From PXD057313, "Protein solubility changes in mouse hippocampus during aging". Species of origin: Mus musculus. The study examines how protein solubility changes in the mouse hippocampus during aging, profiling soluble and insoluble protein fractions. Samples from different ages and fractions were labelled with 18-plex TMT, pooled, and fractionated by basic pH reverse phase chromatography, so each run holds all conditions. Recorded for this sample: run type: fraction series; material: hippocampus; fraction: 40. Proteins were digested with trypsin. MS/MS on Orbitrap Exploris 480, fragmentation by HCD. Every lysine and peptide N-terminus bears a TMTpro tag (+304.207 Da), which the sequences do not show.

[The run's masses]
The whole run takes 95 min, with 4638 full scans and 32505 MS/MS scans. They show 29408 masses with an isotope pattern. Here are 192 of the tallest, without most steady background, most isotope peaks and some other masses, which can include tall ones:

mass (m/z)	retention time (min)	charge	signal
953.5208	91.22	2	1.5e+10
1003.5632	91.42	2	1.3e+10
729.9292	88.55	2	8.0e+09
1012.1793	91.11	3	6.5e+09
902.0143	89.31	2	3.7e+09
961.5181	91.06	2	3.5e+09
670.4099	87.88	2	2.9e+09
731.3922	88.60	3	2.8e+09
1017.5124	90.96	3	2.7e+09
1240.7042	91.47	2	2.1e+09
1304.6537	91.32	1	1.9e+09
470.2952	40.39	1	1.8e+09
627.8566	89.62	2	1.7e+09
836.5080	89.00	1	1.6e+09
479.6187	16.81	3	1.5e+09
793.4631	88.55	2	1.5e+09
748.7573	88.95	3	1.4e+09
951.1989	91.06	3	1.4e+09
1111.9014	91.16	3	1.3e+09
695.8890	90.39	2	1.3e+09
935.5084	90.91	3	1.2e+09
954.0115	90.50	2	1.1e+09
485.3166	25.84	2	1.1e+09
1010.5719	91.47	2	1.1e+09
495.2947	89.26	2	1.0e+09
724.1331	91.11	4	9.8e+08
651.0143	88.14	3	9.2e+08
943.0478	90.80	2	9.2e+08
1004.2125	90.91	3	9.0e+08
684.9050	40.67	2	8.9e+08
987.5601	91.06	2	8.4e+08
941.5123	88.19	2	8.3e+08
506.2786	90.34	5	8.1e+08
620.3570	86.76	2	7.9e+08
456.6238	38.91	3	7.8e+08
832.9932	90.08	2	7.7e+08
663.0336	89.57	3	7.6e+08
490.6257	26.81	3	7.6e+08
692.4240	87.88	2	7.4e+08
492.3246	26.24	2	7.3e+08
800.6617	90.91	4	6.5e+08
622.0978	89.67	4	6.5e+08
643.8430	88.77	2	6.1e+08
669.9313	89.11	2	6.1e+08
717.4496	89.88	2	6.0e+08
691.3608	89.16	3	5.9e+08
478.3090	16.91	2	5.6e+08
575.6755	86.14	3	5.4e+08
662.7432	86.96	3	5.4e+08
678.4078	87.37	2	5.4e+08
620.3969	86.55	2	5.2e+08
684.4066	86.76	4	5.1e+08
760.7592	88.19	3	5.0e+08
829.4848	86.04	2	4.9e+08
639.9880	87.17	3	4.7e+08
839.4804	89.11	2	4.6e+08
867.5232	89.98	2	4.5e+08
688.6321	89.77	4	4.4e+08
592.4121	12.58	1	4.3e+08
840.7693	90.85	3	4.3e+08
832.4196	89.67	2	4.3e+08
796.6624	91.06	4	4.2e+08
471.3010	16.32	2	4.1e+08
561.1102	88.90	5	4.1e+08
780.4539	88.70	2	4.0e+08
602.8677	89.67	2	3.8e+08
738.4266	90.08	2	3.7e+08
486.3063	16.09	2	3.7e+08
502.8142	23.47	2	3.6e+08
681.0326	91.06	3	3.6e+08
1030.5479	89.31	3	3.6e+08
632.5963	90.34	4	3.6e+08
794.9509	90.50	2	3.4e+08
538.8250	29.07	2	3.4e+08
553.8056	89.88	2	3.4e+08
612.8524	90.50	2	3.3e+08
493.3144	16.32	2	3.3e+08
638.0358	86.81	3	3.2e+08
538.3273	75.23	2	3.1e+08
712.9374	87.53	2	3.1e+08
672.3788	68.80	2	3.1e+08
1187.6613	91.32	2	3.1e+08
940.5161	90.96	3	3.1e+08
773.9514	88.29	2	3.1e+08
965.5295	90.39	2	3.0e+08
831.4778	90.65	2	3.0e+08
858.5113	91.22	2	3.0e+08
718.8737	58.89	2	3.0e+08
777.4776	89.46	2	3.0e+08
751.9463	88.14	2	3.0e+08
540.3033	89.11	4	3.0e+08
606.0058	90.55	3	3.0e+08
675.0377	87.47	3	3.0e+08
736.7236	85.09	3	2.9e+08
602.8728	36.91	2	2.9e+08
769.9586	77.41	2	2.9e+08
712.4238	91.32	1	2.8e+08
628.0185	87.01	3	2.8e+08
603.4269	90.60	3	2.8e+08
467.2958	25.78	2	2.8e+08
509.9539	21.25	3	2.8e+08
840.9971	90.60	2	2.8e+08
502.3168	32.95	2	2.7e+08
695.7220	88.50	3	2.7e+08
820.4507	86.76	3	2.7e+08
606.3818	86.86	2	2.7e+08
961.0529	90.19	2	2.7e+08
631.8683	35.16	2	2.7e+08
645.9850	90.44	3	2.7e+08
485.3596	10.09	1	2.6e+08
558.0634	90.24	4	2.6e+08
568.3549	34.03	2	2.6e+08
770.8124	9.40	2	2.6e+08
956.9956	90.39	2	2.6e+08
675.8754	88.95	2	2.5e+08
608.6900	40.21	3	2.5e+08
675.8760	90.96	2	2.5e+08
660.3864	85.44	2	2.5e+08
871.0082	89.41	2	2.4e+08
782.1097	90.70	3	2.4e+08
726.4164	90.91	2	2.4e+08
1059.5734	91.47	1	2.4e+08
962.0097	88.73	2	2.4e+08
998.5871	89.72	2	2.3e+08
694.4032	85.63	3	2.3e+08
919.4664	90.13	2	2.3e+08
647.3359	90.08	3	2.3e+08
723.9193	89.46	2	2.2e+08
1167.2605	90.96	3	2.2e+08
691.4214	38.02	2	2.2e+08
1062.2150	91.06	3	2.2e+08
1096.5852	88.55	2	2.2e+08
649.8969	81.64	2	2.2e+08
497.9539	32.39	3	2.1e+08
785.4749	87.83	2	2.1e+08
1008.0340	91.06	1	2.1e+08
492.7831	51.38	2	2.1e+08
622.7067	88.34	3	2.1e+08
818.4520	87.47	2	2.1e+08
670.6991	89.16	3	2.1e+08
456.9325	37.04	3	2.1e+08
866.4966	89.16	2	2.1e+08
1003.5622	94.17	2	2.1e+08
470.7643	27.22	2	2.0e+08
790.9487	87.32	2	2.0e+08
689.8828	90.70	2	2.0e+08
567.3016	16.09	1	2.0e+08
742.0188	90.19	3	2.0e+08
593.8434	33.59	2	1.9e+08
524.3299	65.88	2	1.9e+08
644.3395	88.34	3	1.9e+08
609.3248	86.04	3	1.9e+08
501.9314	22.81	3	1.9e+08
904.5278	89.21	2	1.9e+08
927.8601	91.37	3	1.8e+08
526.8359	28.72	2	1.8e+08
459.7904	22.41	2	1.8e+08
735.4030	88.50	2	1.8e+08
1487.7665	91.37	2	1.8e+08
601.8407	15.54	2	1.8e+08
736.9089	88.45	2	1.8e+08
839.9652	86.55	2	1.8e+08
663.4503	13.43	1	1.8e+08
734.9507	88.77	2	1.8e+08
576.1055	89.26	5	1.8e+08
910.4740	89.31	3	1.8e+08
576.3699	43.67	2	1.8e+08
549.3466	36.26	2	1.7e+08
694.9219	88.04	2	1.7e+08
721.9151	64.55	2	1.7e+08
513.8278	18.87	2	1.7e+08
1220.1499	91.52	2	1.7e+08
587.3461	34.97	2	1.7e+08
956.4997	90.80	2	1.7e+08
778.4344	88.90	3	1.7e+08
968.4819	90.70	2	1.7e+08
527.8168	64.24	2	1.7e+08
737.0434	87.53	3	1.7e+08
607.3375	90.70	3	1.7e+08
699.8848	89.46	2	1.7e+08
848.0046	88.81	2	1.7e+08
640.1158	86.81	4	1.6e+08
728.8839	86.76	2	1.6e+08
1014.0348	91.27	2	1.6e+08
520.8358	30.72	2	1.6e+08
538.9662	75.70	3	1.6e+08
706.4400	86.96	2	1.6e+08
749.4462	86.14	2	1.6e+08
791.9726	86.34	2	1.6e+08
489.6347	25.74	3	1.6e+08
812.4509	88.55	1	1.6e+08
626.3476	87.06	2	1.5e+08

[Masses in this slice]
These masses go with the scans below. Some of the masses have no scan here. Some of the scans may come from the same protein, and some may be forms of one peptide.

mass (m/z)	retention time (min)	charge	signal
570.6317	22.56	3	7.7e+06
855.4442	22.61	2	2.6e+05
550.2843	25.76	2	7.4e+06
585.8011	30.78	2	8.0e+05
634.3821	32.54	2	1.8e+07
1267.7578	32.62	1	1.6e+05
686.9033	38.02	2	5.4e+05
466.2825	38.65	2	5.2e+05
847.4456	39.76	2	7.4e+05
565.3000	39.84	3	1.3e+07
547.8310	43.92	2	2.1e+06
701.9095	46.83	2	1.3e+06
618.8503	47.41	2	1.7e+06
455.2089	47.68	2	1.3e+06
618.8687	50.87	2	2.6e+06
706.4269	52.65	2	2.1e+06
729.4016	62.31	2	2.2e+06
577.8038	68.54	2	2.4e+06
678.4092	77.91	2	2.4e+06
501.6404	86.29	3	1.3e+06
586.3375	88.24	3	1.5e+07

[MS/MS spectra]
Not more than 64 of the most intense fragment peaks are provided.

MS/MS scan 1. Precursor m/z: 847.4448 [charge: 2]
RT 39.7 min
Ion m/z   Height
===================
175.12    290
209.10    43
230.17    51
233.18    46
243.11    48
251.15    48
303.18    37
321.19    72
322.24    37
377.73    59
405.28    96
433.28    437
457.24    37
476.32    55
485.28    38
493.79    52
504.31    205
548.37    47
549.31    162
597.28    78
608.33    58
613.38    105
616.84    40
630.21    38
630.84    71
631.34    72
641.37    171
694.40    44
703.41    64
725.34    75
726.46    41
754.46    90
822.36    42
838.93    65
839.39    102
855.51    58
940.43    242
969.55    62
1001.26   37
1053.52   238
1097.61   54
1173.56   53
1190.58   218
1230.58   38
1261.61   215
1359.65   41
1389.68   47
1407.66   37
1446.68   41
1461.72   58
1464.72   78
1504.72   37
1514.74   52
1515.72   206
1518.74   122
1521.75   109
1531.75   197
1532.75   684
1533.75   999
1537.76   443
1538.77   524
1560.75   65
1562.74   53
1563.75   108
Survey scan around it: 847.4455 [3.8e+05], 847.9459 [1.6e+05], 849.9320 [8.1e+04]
Assigned peaks: y1 +R (175.12) | y2 +Q (303.18) | y4 +YM (597.28) | y5 +Q (725.34) | y6 +N (839.39) | y7 +T (940.43) | y8 +L (1053.52) | y9 +H (1190.58) | y10 +A (1261.61) | b1 +Q (433.28) | b2 +A (504.31) | b3 +H (641.37) | b4 +L (754.46) | b5 +T (855.51) | b6 +N (969.55) | b6(2+) (485.28) | b7 +Q (1097.61) | b7(2+) (549.31) | b8(2+) +Y (630.84) | y6-NH3 (822.36) | y9-NH3 (1173.56) | a1 (405.28) | a2 (476.32) | a3 (613.38) | a4 (726.46) | precursor-NH3(2+) (838.93) | int AH (209.10) | int NQ (243.11) | int HL (251.15) | int LTNQ (457.24) | b8(2+) iso1 (631.34)
Suggested sequence: QAHLTNQYMQR (confidence 0.99)
Source protein: Polyadenylate-binding protein 1 (Pabpc1, P29341)

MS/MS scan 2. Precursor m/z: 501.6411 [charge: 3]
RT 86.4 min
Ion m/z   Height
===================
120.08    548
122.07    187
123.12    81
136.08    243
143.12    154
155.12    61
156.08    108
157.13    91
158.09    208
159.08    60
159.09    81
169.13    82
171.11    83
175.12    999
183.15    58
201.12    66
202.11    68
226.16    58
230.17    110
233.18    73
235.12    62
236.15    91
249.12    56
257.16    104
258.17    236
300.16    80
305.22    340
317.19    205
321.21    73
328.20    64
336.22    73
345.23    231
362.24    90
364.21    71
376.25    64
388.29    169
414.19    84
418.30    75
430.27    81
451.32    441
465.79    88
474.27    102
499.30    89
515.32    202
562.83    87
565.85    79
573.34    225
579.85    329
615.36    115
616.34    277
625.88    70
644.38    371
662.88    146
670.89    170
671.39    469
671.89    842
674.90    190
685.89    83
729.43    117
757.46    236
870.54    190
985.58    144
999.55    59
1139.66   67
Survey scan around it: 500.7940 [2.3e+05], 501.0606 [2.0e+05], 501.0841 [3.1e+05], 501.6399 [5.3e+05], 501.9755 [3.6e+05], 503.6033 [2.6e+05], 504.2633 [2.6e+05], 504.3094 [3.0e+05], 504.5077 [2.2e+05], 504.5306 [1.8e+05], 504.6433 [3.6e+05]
Assigned peaks: y1 +R (175.12) | y3 +AV (345.23) | y4 +E (474.27) | y5 +V (573.34) | y6 +A (644.38) | y7 +L (757.46) | y8 +L (870.54) | y9 +D (985.58) | b1 +G (362.24) | b3(2+) +RD (317.19) | b5(2+) +LL (430.27) | b6(2+) +A (465.79) | b7(2+) +V (515.32) | b8(2+) +E (579.85) | b9(2+) +A (615.36) | y1-NH3 (158.09) | y2-NH3 (257.16) | y3-NH3 (328.20) | y10-NH3(2+) (562.83) | b3-NH3 (616.34) | b4-NH3 (729.43) | int AV-CO (143.12) | int AV (171.11) | int AVE (300.16) | cleaved tag (305.22)
Suggested sequence: GRDLLAVEAVR (confidence 0.99)
Source protein: Rho guanine nucleotide exchange factor 40 (Arhgef40, Q3UPH7)

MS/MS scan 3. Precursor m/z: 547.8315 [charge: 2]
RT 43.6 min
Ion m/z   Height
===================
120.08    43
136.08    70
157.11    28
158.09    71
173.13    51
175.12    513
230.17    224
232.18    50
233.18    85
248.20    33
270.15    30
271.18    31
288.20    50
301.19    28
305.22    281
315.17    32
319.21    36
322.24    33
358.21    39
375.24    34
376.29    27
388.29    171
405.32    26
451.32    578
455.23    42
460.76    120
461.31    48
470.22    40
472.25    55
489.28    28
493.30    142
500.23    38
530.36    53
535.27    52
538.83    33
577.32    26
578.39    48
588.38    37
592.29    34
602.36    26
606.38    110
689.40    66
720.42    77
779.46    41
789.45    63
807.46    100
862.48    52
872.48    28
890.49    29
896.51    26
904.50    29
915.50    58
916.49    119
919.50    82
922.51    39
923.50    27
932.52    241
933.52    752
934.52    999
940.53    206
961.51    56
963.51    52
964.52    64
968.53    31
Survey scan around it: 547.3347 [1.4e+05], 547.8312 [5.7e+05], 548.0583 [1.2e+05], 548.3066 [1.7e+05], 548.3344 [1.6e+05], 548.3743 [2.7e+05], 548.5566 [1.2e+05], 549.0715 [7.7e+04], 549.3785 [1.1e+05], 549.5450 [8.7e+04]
Assigned peaks: y1 +R (175.12) | y2 +L (288.20) | y3 +S (375.24) | y4 +N (489.28) | y5 +I (602.36) | y6 +S (689.40) | b2 +TS (493.30) | b3 +I (606.38) | b4 +N (720.42) | b5 +S (807.46) | y1-H2O (157.11) | y1-NH3 (158.09) | y2-NH3 (271.18) | y3-NH3 (358.21) | y4-NH3 (472.25) | b5-H2O (789.45) | a3 (578.39) | a5 (779.46) | precursor-H2O(2+) (538.83) | int SIN (315.17) | cleaved tag (305.22)
Suggested sequence: TSINSLR (confidence 0.99)
Source protein: Junctophilin-3 (Jph3, Q9ET77)

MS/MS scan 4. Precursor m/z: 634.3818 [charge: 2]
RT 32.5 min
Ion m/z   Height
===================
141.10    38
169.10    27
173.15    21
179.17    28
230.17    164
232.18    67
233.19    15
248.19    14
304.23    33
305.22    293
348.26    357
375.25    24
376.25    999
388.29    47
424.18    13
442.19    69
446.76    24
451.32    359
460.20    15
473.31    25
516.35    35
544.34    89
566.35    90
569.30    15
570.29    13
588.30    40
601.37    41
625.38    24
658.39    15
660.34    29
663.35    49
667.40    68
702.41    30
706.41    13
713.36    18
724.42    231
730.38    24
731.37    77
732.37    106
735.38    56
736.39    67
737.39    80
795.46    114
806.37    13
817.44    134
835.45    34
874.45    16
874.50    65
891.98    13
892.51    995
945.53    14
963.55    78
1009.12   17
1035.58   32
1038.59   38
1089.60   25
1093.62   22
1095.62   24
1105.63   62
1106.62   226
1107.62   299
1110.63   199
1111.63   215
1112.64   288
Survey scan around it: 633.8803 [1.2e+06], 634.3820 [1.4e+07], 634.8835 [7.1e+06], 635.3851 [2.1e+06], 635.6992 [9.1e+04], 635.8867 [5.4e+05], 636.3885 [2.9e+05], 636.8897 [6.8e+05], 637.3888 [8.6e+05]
Assigned peaks: y1 +K (451.32) | y2 +D (566.35) | y3 +T (667.40) | y4 +G (724.42) | y5 +A (795.46) | y6 +P (892.51) | y6(2+) (446.76) | b1 +A (376.25) | b2 +P (473.31) | b3 +A (544.34) | b4 +G (601.37) | b5 +T (702.41) | b6 +D (817.44) | y4-H2O (706.41) | y6-H2O (874.50) | a1 (348.26) | a3 (516.35) | precursor-H2O(2+) (625.38) | int PA-CO (141.10) | int PA (169.10) | int PAGTD (442.19) | cleaved tag (305.22)
Suggested sequence: APAGTDK (confidence 0.99)
Source protein: Caskin-1 (Caskin1, Q6P9K8)

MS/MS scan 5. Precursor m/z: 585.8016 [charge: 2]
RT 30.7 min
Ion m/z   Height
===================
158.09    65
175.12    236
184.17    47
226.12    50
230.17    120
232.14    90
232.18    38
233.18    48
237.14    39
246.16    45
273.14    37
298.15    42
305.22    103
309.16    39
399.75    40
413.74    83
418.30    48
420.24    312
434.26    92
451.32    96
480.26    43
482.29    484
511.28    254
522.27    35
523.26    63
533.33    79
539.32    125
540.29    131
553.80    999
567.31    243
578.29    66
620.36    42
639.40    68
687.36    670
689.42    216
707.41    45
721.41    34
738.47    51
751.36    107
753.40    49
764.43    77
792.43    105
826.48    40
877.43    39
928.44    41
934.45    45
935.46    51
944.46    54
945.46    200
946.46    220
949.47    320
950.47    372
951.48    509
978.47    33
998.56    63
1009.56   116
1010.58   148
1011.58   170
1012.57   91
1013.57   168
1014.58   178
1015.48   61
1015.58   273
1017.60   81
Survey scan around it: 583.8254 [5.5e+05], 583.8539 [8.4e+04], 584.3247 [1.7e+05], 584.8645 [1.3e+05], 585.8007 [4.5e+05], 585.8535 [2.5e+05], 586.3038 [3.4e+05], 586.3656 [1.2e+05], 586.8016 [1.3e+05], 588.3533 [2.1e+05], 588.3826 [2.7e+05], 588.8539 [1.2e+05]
Assigned peaks: y1 +R (175.12) | y2 +G (232.14) | y6 (751.36) | b1 +D (420.24) | b2 +F (567.31) | b4 +PQ (792.43) | y1-NH3 (158.09) | y5-CH4SO (540.29) | y6-CH4SO (687.36) | b6-H2O (978.47) | a2 (539.32) | a4 (764.43) | precursor-CH4SO(2+) (553.80) | cleaved tag (305.22)
Suggested sequence: DFPQM[+15.9949]GR (confidence 0.90)
Source protein: Eukaryotic peptide chain release factor GTP-binding subunit ERF3B (Gspt2, Q149F3) (or a close relative)

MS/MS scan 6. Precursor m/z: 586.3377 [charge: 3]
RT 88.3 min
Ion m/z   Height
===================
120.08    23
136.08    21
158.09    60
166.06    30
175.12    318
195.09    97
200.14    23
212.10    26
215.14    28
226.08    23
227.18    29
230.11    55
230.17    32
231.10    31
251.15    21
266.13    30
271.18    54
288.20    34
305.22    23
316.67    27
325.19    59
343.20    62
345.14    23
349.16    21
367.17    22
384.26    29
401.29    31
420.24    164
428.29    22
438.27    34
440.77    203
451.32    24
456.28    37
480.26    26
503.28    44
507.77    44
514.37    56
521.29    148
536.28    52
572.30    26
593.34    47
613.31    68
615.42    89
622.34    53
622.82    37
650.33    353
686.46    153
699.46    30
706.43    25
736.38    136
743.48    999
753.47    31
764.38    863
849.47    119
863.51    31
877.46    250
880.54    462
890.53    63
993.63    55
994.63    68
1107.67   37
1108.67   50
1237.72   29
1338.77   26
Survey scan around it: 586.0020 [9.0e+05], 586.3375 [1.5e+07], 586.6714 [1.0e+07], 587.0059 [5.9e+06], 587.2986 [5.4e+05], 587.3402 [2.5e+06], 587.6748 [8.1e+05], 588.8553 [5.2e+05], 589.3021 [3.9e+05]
Assigned peaks: y1 +R (175.12) | y2 +L (288.20) | y3 +L (401.29) | y4 +L (514.37) | y5 +T (615.42) | y6 +A (686.46) | y7 +G (743.48) | y8 +H (880.54) | y8(2+) (440.77) | y9 +I (993.63) | y10 +N (1107.67) | b1 +D (420.24) | b2 +T (521.29) | b3 +E (650.33) | b4 +N (764.38) | b5 +I (877.46) | b6(2+) +H (507.77) | b7(2+) +G (536.28) | y1-NH3 (158.09) | y2-NH3 (271.18) | y3-NH3 (384.26) | y8-NH3 (863.51) | b2-H2O (503.28) | b9-H2O(2+) (613.31) | a3 (622.34) | a4 (736.38) | a5 (849.47) | int HG (195.09) | int GAT-H2O (212.10) | int TL (215.14) | int LL (227.18) | int GAT (230.11) | int TE (231.10) | int IH (251.15) | int HGA (266.13) | int GATL (343.20) | int TEN (345.14) | int HGAT (367.17) | cleaved tag (305.22) | y9 iso1 (994.63) | y10 iso1 (1108.67)
Suggested sequence: DTENIHGATLLLR (confidence 0.99)
Source protein: Zinc finger ZZ-type and EF-hand domain-containing protein 1 (Zzef1, Q5SSH7)

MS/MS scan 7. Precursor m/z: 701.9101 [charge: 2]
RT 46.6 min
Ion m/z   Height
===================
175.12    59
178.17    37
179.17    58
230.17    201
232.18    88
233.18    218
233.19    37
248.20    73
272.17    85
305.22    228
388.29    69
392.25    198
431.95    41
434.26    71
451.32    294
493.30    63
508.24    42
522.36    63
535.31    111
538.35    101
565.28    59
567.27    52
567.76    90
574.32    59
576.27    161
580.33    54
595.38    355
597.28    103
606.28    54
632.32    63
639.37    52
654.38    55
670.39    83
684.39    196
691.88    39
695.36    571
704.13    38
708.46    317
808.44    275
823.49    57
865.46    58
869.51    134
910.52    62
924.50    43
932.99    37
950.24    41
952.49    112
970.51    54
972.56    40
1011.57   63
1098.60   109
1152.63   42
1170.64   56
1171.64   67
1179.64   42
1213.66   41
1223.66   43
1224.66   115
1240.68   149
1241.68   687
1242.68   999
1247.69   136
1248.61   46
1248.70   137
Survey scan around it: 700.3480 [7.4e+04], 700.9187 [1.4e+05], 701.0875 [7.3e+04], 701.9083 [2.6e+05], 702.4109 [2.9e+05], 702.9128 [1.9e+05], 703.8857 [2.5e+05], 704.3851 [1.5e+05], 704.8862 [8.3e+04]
Assigned peaks: y1 +K (451.32) | y2 +S (538.35) | y3 +G (595.38) | y4 +I (708.46) | y5 +D (823.49) | y6 +S (910.52) | y7 +T (1011.57) | b1 +S (392.25) | b2 +T (493.30) | b3 +S (580.33) | b4 +D (695.36) | b5 +I (808.44) | b6 +G (865.46) | b7 +S (952.49) | a7 (924.50) | cleaved tag (305.22)
Suggested sequence: STSDIGSK (confidence 0.99)
Source protein: RIKEN cDNA D430041D05 gene (D430041D05Rik, A0A2R8VKG2)

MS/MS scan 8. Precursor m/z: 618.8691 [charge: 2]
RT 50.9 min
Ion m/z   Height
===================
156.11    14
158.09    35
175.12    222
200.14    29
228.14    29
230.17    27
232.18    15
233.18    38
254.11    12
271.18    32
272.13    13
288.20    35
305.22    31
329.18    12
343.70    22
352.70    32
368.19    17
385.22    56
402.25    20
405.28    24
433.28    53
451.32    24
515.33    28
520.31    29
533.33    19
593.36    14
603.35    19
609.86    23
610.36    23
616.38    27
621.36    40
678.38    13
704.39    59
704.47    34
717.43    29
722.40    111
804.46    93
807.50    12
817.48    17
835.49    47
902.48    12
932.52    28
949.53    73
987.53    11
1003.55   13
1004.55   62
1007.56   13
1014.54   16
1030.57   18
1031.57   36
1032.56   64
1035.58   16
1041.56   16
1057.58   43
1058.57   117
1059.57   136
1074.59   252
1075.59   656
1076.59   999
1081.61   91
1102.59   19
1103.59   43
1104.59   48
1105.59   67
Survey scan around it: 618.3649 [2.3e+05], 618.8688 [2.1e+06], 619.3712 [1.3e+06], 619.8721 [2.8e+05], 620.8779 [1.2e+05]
Assigned peaks: y1 +R (175.12) | y2 +L (288.20) | y3 +N (402.25) | y4 +L (515.33) | y5 +T (616.38) | y6 +T (717.43) | y7 +S (804.46) | b1 +Q (433.28) | b2 +S (520.31) | b3 +T (621.36) | b4 +T (722.40) | b5 +L (835.49) | b6 +N (949.53) | y1-NH3 (158.09) | y2-NH3 (271.18) | y3-NH3 (385.22) | b3-H2O (603.35) | b4-H2O (704.39) | b5-H2O (817.48) | a1 (405.28) | a3 (593.36) | a5 (807.50) | precursor-H2O(2+) (609.86) | precursor-NH3(2+) (610.36) | int TLN (329.18) | cleaved tag (305.22)
Suggested sequence: QSTTLNLR (confidence 0.99)
Source protein: Oligodendrocyte-myelin glycoprotein (Omg, Q63912)

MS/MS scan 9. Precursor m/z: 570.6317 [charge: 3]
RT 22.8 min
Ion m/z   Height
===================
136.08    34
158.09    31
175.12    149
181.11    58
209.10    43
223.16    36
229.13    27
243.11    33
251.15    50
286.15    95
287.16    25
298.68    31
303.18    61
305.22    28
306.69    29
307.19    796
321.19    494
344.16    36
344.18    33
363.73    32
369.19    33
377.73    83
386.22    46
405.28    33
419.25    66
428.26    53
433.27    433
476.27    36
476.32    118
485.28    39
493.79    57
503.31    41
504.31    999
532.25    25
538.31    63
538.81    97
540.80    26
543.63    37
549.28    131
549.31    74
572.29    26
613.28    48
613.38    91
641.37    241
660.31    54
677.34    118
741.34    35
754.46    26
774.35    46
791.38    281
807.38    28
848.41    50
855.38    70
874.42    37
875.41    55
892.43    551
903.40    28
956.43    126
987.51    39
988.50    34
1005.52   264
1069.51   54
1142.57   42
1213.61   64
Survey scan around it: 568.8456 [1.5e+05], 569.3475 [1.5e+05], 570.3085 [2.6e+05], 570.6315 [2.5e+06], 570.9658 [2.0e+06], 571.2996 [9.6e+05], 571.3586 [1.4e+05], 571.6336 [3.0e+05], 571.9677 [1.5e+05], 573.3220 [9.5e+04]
Compared with scan 1, the neutral mass is about 16.00 Da heavier. The peaks in common include scan 1's b1, b2, b3, b4, b6(2+), b7(2+), y1 and y2. Shifted by that mass: that scan's y4 to 613.28, y5 to 741.34, y6 to 855.38, y7 to 956.43, y8 to 1069.51.
Assigned peaks: y1 +R (175.12) | y2 +Q (303.18) | y4 +YM[+15.9949] (613.28) | y5 +Q (741.34) | y6 +N (855.38) | y7 +T (956.43) | y8 +L (1069.51) | b1 +Q (433.27) | b2 +A (504.31) | b3 +H (641.37) | b3(2+) (321.19) | b4 +L (754.46) | b4(2+) (377.73) | b5(2+) +T (428.26) | b6(2+) +N (485.28) | b7(2+) +Q (549.31) | y1-NH3 (158.09) | y2-NH3 (286.15) | y3-CH4SO (386.22) | y4-CH4SO (549.28) | y5-CH4SO (677.34) | y6-CH4SO (791.38) | y7-CH4SO (892.43) | y8-CH4SO (1005.52) | y9-CH4SO (1142.57) | y10-CH4SO (1213.61) | b5-H2O(2+) (419.25) | b6-H2O(2+) (476.27) | b7-NH3(2+) (540.80) | a1 (405.28) | a2 (476.32) | a3 (613.38) | int AH-CO (181.11) | int AH (209.10) | int HL-CO (223.16) | int NQ (243.11) | int HL (251.15) | int TNQ (344.16) | immonium Y (136.08) | cleaved tag (305.22)
Suggested sequence: QAHLTNQYM[+15.9949]QR (confidence 0.99)
Source protein: Polyadenylate-binding protein 1 (Pabpc1, P29341)

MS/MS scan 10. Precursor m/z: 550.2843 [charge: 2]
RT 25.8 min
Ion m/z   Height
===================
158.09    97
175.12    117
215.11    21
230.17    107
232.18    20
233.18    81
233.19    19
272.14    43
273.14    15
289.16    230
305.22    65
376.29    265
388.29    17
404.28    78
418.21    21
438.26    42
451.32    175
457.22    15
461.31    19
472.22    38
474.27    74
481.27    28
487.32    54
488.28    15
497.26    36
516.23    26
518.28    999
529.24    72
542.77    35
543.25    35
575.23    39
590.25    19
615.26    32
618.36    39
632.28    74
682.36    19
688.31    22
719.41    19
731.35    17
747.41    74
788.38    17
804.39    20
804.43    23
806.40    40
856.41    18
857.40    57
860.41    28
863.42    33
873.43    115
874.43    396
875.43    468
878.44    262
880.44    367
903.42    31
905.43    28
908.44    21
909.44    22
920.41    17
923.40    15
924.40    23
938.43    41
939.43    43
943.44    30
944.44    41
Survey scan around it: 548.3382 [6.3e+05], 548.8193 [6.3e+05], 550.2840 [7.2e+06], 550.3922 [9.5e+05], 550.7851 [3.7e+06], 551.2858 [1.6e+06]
Assigned peaks: y1 +R (175.12) | y3 +GG (289.16) | y4 +E (418.21) | b1 +V (404.28) | b3 +M[+15.9949]M (682.36) | y1-NH3 (158.09) | y2-NH3 (215.11) | y3-NH3 (272.14) | y6-CH4SO (632.28) | b2-CH4SO (487.32) | b3-CH4SO (618.36) | b4-CH4SO (747.41) | b5-CH4SO (804.43) | a1 (376.29) | precursor-CH4SO(2+) (518.28) | cleaved tag (305.22)
Suggested sequence: VM[+15.9949]MEGGR (confidence 0.50); else VMM[+15.9949]EGGR (confidence 0.45)
These differ only in where the modification sits.
Source protein: Polyadenylate-binding protein 1 (Pabpc1, P29341)

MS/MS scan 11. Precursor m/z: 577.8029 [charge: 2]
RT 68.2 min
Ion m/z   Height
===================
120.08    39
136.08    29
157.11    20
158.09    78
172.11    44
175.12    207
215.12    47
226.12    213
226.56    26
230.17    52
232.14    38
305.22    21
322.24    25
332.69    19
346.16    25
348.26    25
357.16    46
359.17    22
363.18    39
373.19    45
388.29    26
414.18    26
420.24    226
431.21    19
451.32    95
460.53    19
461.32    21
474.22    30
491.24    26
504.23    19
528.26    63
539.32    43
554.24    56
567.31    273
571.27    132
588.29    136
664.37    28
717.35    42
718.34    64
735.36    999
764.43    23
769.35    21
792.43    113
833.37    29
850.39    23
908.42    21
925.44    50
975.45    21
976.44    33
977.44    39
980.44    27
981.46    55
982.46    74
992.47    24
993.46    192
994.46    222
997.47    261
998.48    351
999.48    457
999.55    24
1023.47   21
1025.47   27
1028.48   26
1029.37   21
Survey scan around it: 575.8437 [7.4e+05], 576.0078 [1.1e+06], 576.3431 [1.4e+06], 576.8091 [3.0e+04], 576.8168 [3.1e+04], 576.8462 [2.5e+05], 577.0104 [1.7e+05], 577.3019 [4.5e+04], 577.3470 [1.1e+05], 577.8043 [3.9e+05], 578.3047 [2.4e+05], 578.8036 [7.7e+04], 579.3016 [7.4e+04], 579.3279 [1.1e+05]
Compared with scan 5, this peptide measures about 16.00 Da lighter. Recurring here: scan 5's b1, b2, b4, y1 and y2. Shifted by that mass: that scan's y6 to 735.36.
Assigned peaks: y1 +R (175.12) | y2 +G (232.14) | y3 +M (363.18) | y4 +Q (491.24) | y5 +P (588.29) | y6 +F (735.36) | b1 +D (420.24) | b2 +F (567.31) | b3 +P (664.37) | b4 +Q (792.43) | y1-H2O (157.11) | y1-NH3 (158.09) | y2-NH3 (215.12) | y3-NH3 (346.16) | y4-NH3 (474.22) | y5-NH3 (571.27) | y6-NH3 (718.34) | a2 (539.32) | a4 (764.43) | int PQ (226.12) | int PQM (357.16) | int FPQ (373.19) | int PQMG (414.18) | int FPQM (504.23) | immonium F (120.08) | cleaved tag (305.22)
Suggested sequence: DFPQMGR (confidence 0.99)
Source protein: Eukaryotic peptide chain release factor GTP-binding subunit ERF3B (Gspt2, Q149F3) (or a close relative)

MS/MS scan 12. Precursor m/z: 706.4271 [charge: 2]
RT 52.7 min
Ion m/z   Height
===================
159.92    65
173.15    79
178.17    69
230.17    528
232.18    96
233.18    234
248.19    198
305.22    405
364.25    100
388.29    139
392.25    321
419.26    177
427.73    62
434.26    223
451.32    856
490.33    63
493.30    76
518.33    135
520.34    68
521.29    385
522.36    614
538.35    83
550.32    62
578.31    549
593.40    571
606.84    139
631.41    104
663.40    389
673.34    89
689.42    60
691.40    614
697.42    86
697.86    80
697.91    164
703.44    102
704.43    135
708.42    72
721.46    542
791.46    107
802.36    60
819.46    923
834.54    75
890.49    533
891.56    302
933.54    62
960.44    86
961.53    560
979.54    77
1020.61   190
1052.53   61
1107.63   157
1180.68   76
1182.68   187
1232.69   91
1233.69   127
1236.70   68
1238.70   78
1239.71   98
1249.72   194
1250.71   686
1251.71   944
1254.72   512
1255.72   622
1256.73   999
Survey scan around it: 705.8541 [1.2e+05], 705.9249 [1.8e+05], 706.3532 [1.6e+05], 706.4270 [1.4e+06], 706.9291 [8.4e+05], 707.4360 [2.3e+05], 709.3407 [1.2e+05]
Assigned peaks: y1 +K (451.32) | y2 +A (522.36) | y3 +A (593.40) | y4 +Q (721.46) | y5 +I (834.54) | y6 +G (891.56) | y7 +E (1020.61) | b1 +S (392.25) | b2 +E (521.29) | b3 +G (578.31) | b4 +I (691.40) | b5 +Q (819.46) | b6 +A (890.49) | b7 +A (961.53) | y4-H2O (703.44) | y4-NH3 (704.43) | a1 (364.25) | a2 (493.30) | a3 (550.32) | a4 (663.40) | a5 (791.46) | a7 (933.54) | precursor-H2O(2+) (697.42) | precursor-NH3(2+) (697.91) | cleaved tag (305.22)
Suggested sequence: SEGIQAAK (confidence 0.99)
Source protein: Zinc finger ZZ-type and EF-hand domain-containing protein 1 (Zzef1, Q5SSH7)

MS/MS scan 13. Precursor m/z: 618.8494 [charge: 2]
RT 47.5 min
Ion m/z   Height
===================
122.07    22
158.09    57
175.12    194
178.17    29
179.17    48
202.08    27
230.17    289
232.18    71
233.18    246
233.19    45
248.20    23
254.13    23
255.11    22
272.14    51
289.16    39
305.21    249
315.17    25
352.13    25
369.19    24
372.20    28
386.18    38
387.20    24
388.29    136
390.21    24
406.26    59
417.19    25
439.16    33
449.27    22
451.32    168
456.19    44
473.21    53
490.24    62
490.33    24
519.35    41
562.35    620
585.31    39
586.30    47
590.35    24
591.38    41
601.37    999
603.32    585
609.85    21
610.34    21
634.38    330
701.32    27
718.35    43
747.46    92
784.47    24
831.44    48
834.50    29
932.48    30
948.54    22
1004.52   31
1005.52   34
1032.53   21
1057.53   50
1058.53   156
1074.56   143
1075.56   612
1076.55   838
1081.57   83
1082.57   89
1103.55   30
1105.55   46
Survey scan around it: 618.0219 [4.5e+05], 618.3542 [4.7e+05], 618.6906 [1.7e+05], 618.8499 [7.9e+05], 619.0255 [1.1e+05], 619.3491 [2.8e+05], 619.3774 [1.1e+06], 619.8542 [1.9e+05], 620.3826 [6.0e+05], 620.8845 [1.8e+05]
Assigned peaks: y1 +R (175.12) | y2 +N (289.16) | y4 +SN (490.24) | y5 +I (603.32) | y6 +D (718.35) | y7 +L (831.44) | b1 +T (406.26) | b2 +L (519.35) | b3 +D (634.38) | b4 +I (747.46) | b5 +S (834.50) | b6 +N (948.54) | y1-NH3 (158.09) | y2-NH3 (272.14) | y3-NH3 (386.18) | y4-NH3 (473.21) | y5-H2O (585.31) | y5-NH3 (586.30) | y6-NH3 (701.32) | precursor-H2O(2+) (609.85) | precursor-NH3(2+) (610.34) | int ISN (315.17) | cleaved tag (305.21)
Suggested sequence: TLDISNNR (confidence 0.99)
Source protein: Oligodendrocyte-myelin glycoprotein (Omg, Q63912)

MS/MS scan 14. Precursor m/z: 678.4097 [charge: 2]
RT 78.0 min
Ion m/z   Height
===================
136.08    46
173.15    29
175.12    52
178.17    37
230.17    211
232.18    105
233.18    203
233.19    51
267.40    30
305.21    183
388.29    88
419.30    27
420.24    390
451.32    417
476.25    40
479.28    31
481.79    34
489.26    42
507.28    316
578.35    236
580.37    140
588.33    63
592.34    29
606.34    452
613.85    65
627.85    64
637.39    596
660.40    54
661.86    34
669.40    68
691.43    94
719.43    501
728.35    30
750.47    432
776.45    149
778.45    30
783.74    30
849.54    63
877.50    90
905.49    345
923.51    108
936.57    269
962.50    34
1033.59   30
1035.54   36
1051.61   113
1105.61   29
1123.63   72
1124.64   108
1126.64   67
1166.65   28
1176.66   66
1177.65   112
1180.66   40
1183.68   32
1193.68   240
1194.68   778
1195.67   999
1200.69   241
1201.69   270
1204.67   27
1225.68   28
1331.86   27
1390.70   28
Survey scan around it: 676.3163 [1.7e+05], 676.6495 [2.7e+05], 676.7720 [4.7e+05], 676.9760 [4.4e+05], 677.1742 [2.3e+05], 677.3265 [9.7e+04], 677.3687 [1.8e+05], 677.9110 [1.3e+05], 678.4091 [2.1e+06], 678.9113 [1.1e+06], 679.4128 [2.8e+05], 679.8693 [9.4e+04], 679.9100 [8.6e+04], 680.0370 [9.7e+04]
Assigned peaks: y1 +K (451.32) | y2 +E (580.37) | y3 +G (637.39) | y4 +L (750.47) | y5 +V (849.54) | y6 +S (936.57) | b1 +D (420.24) | b2 +S (507.28) | b3 +V (606.34) | b4 +L (719.43) | b5 +G (776.45) | b6 +E (905.49) | b2-H2O (489.26) | b3-H2O (588.33) | a2 (479.28) | a3 (578.35) | a4 (691.43) | a6 (877.50) | precursor-H2O(2+) (669.40) | cleaved tag (305.21)
Suggested sequence: DSVLGEK (confidence 0.99)
Source protein: Stonin-2 (Ston2, Q8BZ60)

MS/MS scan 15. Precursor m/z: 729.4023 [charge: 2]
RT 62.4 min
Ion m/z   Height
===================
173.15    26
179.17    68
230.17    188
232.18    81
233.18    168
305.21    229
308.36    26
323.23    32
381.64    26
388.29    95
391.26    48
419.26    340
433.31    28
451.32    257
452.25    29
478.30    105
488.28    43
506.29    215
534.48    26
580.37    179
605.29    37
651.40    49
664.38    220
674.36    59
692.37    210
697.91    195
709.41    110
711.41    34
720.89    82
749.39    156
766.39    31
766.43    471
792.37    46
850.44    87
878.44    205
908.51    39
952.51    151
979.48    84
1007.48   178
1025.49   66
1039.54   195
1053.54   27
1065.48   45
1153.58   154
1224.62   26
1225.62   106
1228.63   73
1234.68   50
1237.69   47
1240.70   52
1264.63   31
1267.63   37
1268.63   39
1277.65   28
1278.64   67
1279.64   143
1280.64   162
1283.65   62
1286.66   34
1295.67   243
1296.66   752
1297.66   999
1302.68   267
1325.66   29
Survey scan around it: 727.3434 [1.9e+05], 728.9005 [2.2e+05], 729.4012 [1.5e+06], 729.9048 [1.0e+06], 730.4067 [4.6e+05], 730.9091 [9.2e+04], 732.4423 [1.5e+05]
Assigned peaks: y1 +K (451.32) | y2 +E (580.37) | y3 +E (709.41) | y4 +G (766.43) | y5 +W (952.51) | y6 +S (1039.54) | b1 +N (419.26) | b2 +S (506.29) | b3 +W (692.37) | b4 +G (749.39) | b5 +E (878.44) | b6 +E (1007.48) | y1-H2O (433.31) | b2-H2O (488.28) | b3-H2O (674.36) | a1 (391.26) | a2 (478.30) | a3 (664.38) | a5 (850.44) | a6 (979.48) | precursor-NH3(2+) (720.89) | cleaved tag (305.21)
Suggested sequence: NSWGEEK (confidence 0.99)
Source protein: Junctophilin-3 (Jph3, Q9ET77)

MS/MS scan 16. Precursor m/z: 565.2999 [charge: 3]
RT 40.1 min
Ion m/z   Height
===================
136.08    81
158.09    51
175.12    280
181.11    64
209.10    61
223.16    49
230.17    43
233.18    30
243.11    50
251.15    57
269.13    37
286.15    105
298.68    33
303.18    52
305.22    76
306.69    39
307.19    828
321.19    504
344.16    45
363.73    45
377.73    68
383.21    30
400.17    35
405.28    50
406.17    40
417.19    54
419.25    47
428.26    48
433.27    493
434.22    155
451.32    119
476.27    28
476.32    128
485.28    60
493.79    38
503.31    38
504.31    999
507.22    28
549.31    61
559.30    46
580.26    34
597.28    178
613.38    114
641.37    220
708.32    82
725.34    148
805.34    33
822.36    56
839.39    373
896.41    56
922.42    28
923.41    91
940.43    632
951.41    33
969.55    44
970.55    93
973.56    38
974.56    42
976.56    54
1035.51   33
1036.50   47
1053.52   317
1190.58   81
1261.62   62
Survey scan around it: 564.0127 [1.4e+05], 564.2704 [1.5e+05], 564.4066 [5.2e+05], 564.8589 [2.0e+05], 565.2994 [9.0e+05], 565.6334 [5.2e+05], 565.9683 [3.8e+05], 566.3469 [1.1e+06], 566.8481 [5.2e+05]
The same neutral mass as scan 1, at another charge and at about the same time. Shared peaks include scan 1's y2, y4, y5, y6, y7, y8, y9 and y10.
Assigned peaks: y1 +R (175.12) | y2 +Q (303.18) | y3 +M (434.22) | y4 +Y (597.28) | y5 +Q (725.34) | y6 +N (839.39) | y7 +T (940.43) | y8 +L (1053.52) | y9 +H (1190.58) | y10 +A (1261.62) | b1 +Q (433.27) | b2 +A (504.31) | b3 +H (641.37) | b3(2+) (321.19) | b4(2+) +L (377.73) | b5(2+) +T (428.26) | b6 +N (969.55) | b6(2+) (485.28) | b7(2+) +Q (549.31) | y1-NH3 (158.09) | y2-NH3 (286.15) | y3-NH3 (417.19) | y4-NH3 (580.26) | y5-NH3 (708.32) | y6-NH3 (822.36) | y7-H2O (922.42) | y7-NH3 (923.41) | y8-H2O (1035.51) | y8-NH3 (1036.50) | b5-H2O(2+) (419.25) | b6-H2O(2+) (476.27) | a1 (405.28) | a2 (476.32) | a3 (613.38) | precursor-H2O(3+) (559.30) | int AH-CO (181.11) | int AH (209.10) | int HL-CO (223.16) | int NQ (243.11) | int HL (251.15) | int TNQ (344.16) | int NQY (406.17) | int TNQY (507.22) | immonium Y (136.08) | cleaved tag (305.22)
Suggested sequence: QAHLTNQYMQR (confidence 0.99)
Source protein: Polyadenylate-binding protein 1 (Pabpc1, P29341)

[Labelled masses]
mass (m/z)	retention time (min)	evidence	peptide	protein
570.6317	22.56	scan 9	QAHLTNQYM[+15.9949]QR	Pabpc1
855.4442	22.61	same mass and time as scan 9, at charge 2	QAHLTNQYM[+15.9949]QR	Pabpc1
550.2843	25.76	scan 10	VM[+15.9949]MEGGR (site uncertain)	Pabpc1
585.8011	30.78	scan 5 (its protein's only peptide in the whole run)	DFPQM[+15.9949]GR	Gspt2 (or a close relative) (rests on one peptide)
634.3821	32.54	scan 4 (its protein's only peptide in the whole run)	APAGTDK	Caskin1 (rests on one peptide)
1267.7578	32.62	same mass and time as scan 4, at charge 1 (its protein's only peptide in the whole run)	APAGTDK	Caskin1 (rests on one peptide)
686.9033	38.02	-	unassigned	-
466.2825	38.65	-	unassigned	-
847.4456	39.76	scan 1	QAHLTNQYMQR	Pabpc1
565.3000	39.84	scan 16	QAHLTNQYMQR	Pabpc1
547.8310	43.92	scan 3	TSINSLR	Jph3
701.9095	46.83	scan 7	STSDIGSK	RIKEN cDNA D430041D05 gene (A0A2R8VKG2)
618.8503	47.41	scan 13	TLDISNNR	Omg
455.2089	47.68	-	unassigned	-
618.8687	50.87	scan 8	QSTTLNLR	Omg
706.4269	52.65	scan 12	SEGIQAAK	Zzef1
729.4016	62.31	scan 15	NSWGEEK	Jph3
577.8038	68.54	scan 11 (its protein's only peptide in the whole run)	DFPQMGR	Gspt2 (or a close relative) (rests on one peptide)
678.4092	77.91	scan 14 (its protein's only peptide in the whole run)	DSVLGEK	Ston2 (rests on one peptide)
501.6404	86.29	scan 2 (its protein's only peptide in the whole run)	GRDLLAVEAVR	Arhgef40 (rests on one peptide)
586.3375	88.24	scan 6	DTENIHGATLLLR	Zzef1

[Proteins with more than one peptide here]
- Scans 1, 9, 10 and 16: 2 peptides of Polyadenylate-binding protein 1 (Pabpc1, P29341). These scans cover residues 325-331 and 375-385 of its 636 residues.
- Scans 3 and 15: 2 peptides of Junctophilin-3 (Jph3, Q9ET77). These scans cover residues 162-168 and 529-535 of its 744 residues.
- Scans 6 and 12: 2 peptides of Zinc finger ZZ-type and EF-hand domain-containing protein 1 (Zzef1, Q5SSH7). These scans cover residues 722-734 and 821-828 of its 2924 residues.
- Scans 8 and 13: 2 peptides of Oligodendrocyte-myelin glycoprotein (Omg, Q63912). These scans cover residues 82-89 and 396-403 of its 440 residues.